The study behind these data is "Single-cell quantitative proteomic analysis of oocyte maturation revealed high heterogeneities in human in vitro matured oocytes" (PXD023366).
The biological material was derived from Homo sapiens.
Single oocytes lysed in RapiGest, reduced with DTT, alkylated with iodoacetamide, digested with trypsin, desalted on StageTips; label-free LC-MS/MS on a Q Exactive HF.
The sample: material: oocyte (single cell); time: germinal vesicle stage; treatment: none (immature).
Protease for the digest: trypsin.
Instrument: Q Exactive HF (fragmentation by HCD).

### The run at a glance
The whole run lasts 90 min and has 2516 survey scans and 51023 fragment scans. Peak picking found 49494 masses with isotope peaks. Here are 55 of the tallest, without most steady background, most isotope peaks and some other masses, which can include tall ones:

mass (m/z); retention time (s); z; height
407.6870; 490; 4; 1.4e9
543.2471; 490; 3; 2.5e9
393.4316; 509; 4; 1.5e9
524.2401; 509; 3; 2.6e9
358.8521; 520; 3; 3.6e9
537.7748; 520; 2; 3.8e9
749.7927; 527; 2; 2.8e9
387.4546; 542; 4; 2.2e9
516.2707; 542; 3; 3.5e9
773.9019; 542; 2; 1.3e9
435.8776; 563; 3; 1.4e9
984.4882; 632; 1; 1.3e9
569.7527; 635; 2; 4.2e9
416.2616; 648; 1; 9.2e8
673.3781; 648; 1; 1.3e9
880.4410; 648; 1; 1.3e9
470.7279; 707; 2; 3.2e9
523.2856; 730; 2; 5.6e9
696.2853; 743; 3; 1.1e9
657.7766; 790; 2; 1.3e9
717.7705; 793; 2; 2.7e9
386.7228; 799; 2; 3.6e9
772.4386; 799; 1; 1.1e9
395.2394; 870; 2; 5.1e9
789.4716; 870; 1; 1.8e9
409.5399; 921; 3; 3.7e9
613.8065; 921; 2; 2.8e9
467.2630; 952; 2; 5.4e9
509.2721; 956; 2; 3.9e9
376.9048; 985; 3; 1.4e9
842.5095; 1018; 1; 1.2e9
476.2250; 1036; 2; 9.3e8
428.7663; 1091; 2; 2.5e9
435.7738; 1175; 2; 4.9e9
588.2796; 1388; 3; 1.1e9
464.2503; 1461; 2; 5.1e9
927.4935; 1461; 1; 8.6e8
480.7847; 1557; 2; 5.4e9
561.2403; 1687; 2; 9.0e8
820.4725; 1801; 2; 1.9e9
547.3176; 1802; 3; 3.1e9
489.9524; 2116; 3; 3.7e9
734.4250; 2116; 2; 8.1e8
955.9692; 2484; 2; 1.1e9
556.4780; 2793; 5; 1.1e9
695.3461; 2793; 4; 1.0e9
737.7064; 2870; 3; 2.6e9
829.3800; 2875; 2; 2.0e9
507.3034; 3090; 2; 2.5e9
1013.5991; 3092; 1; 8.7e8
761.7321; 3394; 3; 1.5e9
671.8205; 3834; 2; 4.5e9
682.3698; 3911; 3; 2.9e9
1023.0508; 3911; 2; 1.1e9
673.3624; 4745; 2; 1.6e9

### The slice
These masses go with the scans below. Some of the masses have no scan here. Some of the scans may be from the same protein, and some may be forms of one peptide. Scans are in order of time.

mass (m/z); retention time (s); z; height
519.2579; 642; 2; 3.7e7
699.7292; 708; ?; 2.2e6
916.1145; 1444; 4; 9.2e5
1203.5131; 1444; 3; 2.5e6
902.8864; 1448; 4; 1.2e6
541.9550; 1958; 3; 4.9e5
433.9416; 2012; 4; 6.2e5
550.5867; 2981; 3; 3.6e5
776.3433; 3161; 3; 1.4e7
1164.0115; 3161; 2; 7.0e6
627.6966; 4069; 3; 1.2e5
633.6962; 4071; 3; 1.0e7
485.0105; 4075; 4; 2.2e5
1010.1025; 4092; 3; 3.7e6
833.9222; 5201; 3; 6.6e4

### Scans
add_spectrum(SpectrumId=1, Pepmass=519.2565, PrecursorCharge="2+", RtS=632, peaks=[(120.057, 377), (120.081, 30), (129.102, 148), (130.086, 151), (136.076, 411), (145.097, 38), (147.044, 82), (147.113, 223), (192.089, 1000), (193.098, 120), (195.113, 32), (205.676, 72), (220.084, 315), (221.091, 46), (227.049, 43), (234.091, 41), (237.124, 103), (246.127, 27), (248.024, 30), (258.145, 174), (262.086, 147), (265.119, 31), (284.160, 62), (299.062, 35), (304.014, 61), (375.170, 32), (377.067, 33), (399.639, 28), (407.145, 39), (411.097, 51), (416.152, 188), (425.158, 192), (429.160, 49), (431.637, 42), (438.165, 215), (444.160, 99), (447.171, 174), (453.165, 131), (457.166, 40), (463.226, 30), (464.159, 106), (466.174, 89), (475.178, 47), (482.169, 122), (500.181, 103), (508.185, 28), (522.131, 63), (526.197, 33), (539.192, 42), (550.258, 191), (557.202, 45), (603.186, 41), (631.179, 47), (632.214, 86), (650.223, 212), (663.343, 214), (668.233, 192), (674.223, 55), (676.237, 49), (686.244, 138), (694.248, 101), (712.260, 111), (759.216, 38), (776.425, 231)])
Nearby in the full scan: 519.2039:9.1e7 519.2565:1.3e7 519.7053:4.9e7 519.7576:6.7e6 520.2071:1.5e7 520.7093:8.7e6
Plausible peptides:
* TC(cam)LLSSNSR, very likely, 90%
From: Transducin-like enhancer protein 6 (TLE6, Q9H808)
Peak labels:
463.226 → y4
550.258 → y5 +S
663.343 → y6 +L
776.425 → y7 +L
262.086 → b2 +TC(cam)
375.170 → b3 +L
234.091 → a2

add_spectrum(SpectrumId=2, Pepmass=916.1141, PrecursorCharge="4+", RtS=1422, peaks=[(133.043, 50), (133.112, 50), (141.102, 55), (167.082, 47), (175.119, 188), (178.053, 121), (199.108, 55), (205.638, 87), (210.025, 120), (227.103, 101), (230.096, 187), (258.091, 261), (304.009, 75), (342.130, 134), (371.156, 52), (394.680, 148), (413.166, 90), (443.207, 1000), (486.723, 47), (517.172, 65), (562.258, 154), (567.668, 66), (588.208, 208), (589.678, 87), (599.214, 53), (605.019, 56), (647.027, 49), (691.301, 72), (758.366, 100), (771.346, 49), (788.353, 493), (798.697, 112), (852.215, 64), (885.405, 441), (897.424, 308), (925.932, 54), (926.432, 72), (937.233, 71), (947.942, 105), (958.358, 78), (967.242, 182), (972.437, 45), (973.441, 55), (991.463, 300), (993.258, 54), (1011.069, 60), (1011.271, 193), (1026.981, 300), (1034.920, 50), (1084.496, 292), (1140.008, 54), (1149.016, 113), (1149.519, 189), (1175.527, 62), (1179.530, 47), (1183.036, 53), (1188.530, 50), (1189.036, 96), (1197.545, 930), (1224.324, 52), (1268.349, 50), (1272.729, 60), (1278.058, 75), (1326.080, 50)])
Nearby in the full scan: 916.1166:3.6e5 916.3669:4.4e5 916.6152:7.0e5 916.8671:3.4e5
Plausible peptides:
* APGSC(cam)DPGTDPC(cam)PEDASTPRPPEASSSPPEGSQDR + an iron(III) ion in place of three protons (+52.911 Da) (site open), toss-up, 40%
From: Transducin-like enhancer protein 6 (TLE6, Q9H808), if the peptide is right
Peak labels:
175.119 → y1 +R
562.258 → y5
691.301 → y6 +E
788.353 → y7 +P
394.680 → y7^2
885.405 → y8 +P
443.207 → y8^2
972.437 → y9 +S
486.723 → y9^2
897.424 → y17^2
947.942 → y18^2 +T
991.463 → y19^2 +S
1026.981 → y20^2 +A
1084.496 → y21^2 +D
1149.016 → y22^2 +E
1197.545 → y23^2 +P
798.697 → y23^3
1326.080 → y25^2 +PC(cam)
1011.271 → b10
1268.349 → b12 +PC(cam)
1140.008 → y22-H2O^2
1188.530 → y23-H2O^2
1189.036 → y23-NH3^2
993.258 → b10-H2O
141.102 → a2
199.108 → internal-TP
227.103 → internal-PE
230.096 → internal-PC(cam)-CO
258.091 → internal-PC(cam)
342.130 → internal-PED
371.156 → internal-PGTD
413.166 → internal-PEDA
599.214 → internal-PC(cam)PED
133.043 → immonium C(cam)
973.441 → y9 13C
1149.519 → y22^2 13C

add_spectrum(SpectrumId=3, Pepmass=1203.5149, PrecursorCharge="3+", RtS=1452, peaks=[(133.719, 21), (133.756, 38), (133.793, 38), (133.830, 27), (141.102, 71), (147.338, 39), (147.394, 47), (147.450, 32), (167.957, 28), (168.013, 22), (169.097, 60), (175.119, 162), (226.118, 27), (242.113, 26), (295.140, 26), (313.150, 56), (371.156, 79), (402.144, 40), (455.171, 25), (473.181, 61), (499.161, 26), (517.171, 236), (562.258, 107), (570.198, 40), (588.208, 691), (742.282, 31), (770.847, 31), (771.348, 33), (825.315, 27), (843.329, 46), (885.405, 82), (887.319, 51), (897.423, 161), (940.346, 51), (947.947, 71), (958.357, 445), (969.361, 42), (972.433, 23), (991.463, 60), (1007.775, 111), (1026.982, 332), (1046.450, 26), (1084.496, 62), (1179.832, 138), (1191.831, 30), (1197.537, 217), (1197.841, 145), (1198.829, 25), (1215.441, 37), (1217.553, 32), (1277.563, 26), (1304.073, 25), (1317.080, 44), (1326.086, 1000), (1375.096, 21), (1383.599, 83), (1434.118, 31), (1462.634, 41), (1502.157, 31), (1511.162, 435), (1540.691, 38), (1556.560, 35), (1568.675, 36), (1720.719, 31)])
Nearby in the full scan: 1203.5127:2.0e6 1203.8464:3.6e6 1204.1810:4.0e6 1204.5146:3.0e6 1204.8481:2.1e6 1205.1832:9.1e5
Plausible peptides:
* APGSC(cam)DPGTDPC(cam)PEDASTPRPPEASSSPPEGSQDR, very likely, 95%
From: Transducin-like enhancer protein 6 (TLE6, Q9H808)
Peak labels:
175.119 → y1 +R
562.258 → y5
885.405 → y8 +PPE
972.433 → y9 +S
1540.691 → y15
770.847 → y15^2
897.423 → y17^2 +PR
947.947 → y18^2 +T
991.463 → y19^2 +S
1026.982 → y20^2 +A
1084.496 → y21^2 +D
1197.537 → y23^2 +PE
1277.563 → y24^2 +C(cam)
1326.086 → y25^2 +P
1383.599 → y26^2 +D
1434.118 → y27^2 +T
1462.634 → y28^2 +G
1511.162 → y29^2 +P
1568.675 → y30^2 +D
1720.719 → y33^2 +GSC(cam)
1179.832 → y34^3 +P
169.097 → b2 +AP
226.118 → b3 +G
313.150 → b4 +S
473.181 → b5 +C(cam)
588.208 → b6 +D
742.282 → b8 +PG
843.329 → b9 +T
958.357 → b10 +D
1215.441 → b12 +PC(cam)
1556.560 → b15 +PED
1317.080 → y25-H2O^2
1375.096 → y26-NH3^2
1502.157 → y29-H2O^2
295.140 → b4-H2O
455.171 → b5-H2O
570.198 → b6-H2O
825.315 → b9-H2O
940.346 → b10-H2O
141.102 → a2
1197.841 → precursor-NH3^3
242.113 → internal-PGS
371.156 → internal-DPGT
402.144 → internal-PGSC(cam)
517.171 → internal-PGSC(cam)D
771.348 → y15^2 13C

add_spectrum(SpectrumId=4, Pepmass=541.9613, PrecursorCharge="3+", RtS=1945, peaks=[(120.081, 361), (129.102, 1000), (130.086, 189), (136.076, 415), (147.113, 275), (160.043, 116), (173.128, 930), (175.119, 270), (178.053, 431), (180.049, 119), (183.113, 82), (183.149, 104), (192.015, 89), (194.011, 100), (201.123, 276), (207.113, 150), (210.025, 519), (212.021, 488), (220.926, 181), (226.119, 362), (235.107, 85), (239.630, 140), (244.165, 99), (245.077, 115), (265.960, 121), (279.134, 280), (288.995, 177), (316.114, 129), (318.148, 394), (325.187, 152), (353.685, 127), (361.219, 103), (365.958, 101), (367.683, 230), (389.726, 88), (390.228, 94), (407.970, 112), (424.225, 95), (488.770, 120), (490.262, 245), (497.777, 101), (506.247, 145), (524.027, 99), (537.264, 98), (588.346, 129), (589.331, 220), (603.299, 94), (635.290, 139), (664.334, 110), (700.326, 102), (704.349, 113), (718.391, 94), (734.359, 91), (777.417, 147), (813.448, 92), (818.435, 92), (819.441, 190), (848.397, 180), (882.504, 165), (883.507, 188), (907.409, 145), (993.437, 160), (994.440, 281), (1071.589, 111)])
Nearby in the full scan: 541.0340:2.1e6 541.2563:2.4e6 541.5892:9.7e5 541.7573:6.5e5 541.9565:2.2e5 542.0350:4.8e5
Plausible peptides:
* DRPHEVLLCSDLVK, likely, 80%
From: MICOS complex subunit MIC25 (CHCHD6, Q9BRQ6), if the peptide is right
Peak labels:
147.113 → y1 +K
664.334 → y6
777.417 → y7 +L
506.247 → b4
635.290 → b5 +E
318.148 → b5^2
734.359 → b6 +V
367.683 → b6^2
424.225 → b7^2 +L
129.102 → y1-H2O
130.086 → y1-NH3

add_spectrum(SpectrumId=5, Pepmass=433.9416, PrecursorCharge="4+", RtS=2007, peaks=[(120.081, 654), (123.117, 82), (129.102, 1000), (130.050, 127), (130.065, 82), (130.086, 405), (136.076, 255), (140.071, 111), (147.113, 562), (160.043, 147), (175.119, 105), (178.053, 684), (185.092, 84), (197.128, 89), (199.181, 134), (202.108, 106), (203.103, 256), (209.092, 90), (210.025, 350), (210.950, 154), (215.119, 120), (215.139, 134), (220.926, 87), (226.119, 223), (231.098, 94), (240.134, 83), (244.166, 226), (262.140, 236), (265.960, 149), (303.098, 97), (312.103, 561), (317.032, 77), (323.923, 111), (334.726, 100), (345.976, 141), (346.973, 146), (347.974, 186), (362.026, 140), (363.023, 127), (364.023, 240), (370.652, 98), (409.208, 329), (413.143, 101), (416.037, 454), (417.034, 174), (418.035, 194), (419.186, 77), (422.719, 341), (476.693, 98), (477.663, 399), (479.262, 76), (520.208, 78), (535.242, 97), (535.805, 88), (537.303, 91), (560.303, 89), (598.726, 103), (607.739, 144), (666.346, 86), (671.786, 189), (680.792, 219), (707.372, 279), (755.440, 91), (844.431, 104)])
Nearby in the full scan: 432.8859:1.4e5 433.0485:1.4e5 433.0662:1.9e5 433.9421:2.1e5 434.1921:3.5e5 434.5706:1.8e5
Plausible peptides:
* S(ph)DKPDMAEIEKFDK, toss-up, 55%
From: Thymosin beta-4 (TMSB4X, P62328), if the peptide is right
Peak labels:
147.113 → y1 +K
262.140 → y2 +D
409.208 → y3 +F
537.303 → y4 +K
666.346 → y5 +E
413.143 → b7^2
477.663 → b8^2 +E
598.726 → b10^2 +IE
129.102 → y1-H2O
130.086 → y1-NH3
120.081 → immonium F

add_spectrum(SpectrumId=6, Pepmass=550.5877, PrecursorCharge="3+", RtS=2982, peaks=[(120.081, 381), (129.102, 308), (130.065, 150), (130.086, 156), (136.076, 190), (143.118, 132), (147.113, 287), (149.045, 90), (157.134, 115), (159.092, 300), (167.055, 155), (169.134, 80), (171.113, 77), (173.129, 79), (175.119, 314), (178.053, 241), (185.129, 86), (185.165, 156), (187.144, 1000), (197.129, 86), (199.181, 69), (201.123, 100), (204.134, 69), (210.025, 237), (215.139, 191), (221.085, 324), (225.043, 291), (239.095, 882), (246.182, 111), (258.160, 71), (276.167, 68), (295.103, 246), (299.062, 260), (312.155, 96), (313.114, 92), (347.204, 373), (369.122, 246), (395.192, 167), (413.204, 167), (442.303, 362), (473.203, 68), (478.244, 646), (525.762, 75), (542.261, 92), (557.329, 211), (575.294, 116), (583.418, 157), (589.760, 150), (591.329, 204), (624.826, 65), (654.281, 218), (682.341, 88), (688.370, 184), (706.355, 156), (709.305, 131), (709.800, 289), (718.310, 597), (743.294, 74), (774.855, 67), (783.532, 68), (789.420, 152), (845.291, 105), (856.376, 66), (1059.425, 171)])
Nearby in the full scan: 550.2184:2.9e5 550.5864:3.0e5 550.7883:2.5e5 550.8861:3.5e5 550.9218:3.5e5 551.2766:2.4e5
Plausible peptides:
* TLQESSFEDIMATR with a sodium ion in place of a proton (+21.982 Da) (unlocalised), very likely, 90%
From: Transducin-like enhancer protein 6 (TLE6, Q9H808)
Peak labels:
175.119 → y1 +R
276.167 → y2 +T
347.204 → y3 +A
478.244 → y4 +M
591.329 → y5 +I
706.355 → y6 +D
654.281 → y11^2
718.310 → y12^2 +Q
774.855 → y13^2 +L
215.139 → b2 +TL
1059.425 → b9
258.160 → y2-H2O
709.305 → y12-H2O^2
709.800 → y12-NH3^2
197.129 → b2-H2O
187.144 → a2
120.081 → immonium F

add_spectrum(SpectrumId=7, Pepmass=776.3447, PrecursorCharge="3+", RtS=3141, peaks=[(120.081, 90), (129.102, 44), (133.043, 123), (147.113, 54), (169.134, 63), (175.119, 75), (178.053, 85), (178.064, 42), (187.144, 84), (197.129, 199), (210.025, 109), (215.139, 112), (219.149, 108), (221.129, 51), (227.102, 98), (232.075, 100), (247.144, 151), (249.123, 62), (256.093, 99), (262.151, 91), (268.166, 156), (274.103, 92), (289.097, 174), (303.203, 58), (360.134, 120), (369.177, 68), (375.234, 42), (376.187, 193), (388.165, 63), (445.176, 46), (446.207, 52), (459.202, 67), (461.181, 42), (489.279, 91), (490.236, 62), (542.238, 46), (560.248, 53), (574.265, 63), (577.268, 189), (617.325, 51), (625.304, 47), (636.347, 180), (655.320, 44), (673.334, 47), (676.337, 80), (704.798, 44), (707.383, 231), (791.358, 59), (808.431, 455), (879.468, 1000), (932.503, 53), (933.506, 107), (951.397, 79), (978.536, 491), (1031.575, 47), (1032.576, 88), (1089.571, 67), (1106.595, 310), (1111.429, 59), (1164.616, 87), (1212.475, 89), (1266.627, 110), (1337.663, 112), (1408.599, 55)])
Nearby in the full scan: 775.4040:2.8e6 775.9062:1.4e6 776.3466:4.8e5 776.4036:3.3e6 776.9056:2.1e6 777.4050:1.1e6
Plausible peptides:
* VFEVPEMSPVTC(cam)C(cam)DVSSNNR, near certain, 99%
From: Transducin-like enhancer protein 6 (TLE6, Q9H808)
Peak labels:
175.119 → y1 +R
490.236 → y4 +SNN
577.268 → y5 +S
676.337 → y6 +V
791.358 → y7 +D
951.397 → y8 +C(cam)
1111.429 → y9 +C(cam)
1212.475 → y10 +T
1408.599 → y12 +PV
704.798 → y12^2
247.144 → b2 +VF
376.187 → b3 +E
560.248 → y5-NH3
219.149 → a2
120.081 → immonium F
133.043 → immonium C(cam)
Probable second peptide in the scan: LTAC(cam)QVATAFNLSR/2 at m/z 776.40, with b2 215.139, y2 262.151, y3 375.234, b4 446.207, y4 489.279, b5 574.265, y5 636.347, b6 673.334, y6 707.383, y7 808.431, y8 879.468, y9 978.536, y10 1106.595, y11 1266.627, y12 1337.663

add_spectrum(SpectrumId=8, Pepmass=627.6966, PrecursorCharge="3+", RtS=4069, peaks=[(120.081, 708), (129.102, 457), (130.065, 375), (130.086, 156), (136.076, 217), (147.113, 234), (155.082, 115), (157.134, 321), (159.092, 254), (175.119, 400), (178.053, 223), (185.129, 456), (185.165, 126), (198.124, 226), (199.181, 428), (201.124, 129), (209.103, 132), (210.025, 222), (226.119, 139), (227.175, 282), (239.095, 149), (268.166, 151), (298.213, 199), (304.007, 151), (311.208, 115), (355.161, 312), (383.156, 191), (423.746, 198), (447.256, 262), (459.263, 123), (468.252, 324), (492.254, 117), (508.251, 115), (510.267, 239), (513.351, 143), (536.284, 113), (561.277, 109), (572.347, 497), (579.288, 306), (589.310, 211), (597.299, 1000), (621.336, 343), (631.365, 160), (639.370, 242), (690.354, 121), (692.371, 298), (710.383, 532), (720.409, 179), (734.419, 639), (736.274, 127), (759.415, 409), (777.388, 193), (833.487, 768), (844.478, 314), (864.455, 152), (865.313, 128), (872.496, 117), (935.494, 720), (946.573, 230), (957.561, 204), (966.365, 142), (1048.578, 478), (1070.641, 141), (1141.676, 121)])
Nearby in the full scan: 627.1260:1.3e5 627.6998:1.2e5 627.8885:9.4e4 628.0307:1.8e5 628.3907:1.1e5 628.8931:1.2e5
Plausible peptides:
* ILAHGELVLAT(-h2o)AISSFTR, likely, 80%
From: Transducin-like enhancer protein 6 (TLE6, Q9H808), if the peptide is right
Peak labels:
175.119 → y1 +R
510.267 → y4 +SFT
597.299 → y5 +S
710.383 → y6 +I
864.455 → y8 +T(-h2o)A
935.494 → y9 +A
468.252 → y9^2
1048.578 → y10 +L
227.175 → b2 +IL
298.213 → b3 +A
621.336 → b6 +HGE
734.419 → b7 +L
833.487 → b8 +V
946.573 → b9 +L
492.254 → y4-H2O
579.288 → y5-H2O
692.371 → y6-H2O
199.181 → a2
155.082 → internal-AT(-h2o)
157.134 → internal-LA-CO
185.129 → internal-LA
201.124 → internal-IS
209.103 → internal-AH
226.119 → internal-AT(-h2o)A
268.166 → internal-LAT(-h2o)
120.081 → immonium F

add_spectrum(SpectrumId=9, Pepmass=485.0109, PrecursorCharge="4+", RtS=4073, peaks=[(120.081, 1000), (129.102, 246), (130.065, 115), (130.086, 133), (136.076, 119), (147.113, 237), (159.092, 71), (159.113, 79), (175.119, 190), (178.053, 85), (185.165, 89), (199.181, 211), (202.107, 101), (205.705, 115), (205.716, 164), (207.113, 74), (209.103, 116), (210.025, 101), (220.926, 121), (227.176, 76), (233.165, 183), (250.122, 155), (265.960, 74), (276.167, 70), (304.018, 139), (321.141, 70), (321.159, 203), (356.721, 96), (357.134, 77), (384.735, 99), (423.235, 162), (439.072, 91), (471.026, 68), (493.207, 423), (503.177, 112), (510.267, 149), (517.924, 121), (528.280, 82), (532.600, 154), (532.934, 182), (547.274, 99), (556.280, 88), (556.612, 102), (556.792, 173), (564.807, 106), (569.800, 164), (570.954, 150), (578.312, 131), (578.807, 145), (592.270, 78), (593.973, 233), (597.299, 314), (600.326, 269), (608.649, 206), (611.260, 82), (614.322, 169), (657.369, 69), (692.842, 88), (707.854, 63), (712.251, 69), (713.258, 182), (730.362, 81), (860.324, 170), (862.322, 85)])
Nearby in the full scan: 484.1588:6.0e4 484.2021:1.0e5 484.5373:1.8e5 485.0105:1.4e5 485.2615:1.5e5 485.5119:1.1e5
Plausible peptides:
* ILAHGELVLATAISSFTR with a calcium ion in place of two protons (+37.947 Da) (unlocalised), very likely, 90%
From: Transducin-like enhancer protein 6 (TLE6, Q9H808)
Peak labels:
175.119 → y1 +R
276.167 → y2 +T
423.235 → y3 +F
510.267 → y4 +S
597.299 → y5 +S
547.274 → y15^3
570.954 → y16^3 +A
608.649 → y17^3 +L
227.176 → b2 +IL
528.280 → b10^2
578.807 → b11^2 +T
614.322 → b12^2 +A
321.141 → b6-H2O^2
569.800 → b11-H2O^2
199.181 → a2
120.081 → immonium F

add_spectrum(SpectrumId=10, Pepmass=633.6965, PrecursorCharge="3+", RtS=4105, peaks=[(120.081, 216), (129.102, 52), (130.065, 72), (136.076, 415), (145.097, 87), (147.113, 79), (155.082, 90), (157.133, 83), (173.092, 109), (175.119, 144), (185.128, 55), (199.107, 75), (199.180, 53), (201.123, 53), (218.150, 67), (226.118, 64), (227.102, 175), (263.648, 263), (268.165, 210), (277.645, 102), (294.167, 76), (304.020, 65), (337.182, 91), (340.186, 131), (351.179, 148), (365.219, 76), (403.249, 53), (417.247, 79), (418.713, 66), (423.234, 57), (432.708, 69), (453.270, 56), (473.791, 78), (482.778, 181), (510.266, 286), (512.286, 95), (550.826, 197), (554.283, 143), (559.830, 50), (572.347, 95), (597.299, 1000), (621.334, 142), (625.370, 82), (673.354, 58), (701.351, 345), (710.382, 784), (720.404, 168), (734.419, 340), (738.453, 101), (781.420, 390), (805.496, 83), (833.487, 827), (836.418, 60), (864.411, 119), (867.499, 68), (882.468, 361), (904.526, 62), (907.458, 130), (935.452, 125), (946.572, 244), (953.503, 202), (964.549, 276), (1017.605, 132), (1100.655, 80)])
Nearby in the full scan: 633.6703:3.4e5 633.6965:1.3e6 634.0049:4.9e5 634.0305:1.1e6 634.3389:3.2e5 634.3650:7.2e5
Against scan 9, the neutral mass is about 37.95 Da lighter. The peaks in common include scan 9's y1, y3, y4 and y5. Moved by the same mass, divided by the ion's charge: scan 9's b11^2 to 559.830.
Plausible peptides:
* ILAHGELVLATAISSFTR, near certain, 99%
From: Transducin-like enhancer protein 6 (TLE6, Q9H808)
Peak labels:
175.119 → y1 +R
423.234 → y3 +FT
510.266 → y4 +S
597.299 → y5 +S
710.382 → y6 +I
781.420 → y7 +A
882.468 → y8 +T
953.503 → y9 +A
621.334 → b6
734.419 → b7 +L
833.487 → b8 +V
417.247 → b8^2
946.572 → b9 +L
473.791 → b9^2
1017.605 → b10 +A
559.830 → b11^2 +T
1100.655 → b11-H2O
550.826 → b11-H2O^2
199.180 → a2
805.496 → a8
145.097 → internal-AT-CO
155.082 → internal-AT-H2O
157.133 → internal-LA-CO
173.092 → internal-AT
185.128 → internal-LA
201.123 → internal-IS
120.081 → immonium F

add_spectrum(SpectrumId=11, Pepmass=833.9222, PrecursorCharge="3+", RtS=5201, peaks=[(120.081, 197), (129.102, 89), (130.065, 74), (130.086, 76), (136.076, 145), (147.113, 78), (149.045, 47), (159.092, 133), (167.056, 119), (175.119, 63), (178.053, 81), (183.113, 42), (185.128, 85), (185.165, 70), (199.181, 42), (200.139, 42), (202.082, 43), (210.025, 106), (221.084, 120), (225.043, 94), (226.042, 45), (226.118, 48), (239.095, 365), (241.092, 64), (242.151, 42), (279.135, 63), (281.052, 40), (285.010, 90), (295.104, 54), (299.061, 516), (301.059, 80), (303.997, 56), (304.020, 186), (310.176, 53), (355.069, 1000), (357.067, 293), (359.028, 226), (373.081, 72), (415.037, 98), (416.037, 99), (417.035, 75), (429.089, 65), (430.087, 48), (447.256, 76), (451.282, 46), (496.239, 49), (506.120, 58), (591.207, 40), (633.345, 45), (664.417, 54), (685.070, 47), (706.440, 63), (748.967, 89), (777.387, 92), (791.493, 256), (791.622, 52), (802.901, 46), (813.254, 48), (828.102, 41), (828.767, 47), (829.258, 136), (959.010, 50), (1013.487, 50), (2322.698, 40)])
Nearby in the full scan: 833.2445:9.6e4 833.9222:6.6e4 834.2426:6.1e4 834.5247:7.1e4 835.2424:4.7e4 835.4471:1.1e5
Plausible peptides: no reliable match

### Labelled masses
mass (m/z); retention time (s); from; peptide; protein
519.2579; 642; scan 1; TC(cam)LLSSNSR; TLE6
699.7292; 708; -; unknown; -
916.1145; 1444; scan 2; APGSC(cam)DPGTDPC(cam)PEDASTPRPPEASSSPPEGSQDR + an iron(III) ion in place of three protons (+52.911 Da) (site open) (only a guess); TLE6, if the peptide is right
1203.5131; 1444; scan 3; APGSC(cam)DPGTDPC(cam)PEDASTPRPPEASSSPPEGSQDR; TLE6
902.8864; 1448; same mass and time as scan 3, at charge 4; APGSC(cam)DPGTDPC(cam)PEDASTPRPPEASSSPPEGSQDR; TLE6
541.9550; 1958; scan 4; DRPHEVLLCSDLVK (uncertain); CHCHD6, if the peptide is right
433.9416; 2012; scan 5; S(ph)DKPDMAEIEKFDK (uncertain); TMSB4X, if the peptide is right
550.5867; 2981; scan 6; TLQESSFEDIMATR, carrying a sodium ion in place of a proton (+21.982 Da) at an undetermined site; TLE6
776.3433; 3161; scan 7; VFEVPEMSPVTC(cam)C(cam)DVSSNNR; TLE6
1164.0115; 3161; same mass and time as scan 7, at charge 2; VFEVPEMSPVTC(cam)C(cam)DVSSNNR; TLE6
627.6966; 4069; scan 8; ILAHGELVLAT(-h2o)AISSFTR (uncertain); TLE6, if the peptide is right
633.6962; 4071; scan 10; ILAHGELVLATAISSFTR; TLE6
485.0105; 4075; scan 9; ILAHGELVLATAISSFTR plus a calcium ion in place of two protons (+37.947 Da), site not determined; TLE6
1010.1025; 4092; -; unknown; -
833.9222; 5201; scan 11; unknown; -

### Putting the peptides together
- Scans 1, 3, 6, 7, 9 and 10: 5 peptides of Transducin-like enhancer protein 6 (TLE6, Q9H808). These scans cover residues 114-127, 192-226, 282-299, 339-347 and 536-555 of its 572 residues. Scans 2 and 8 may belong here too.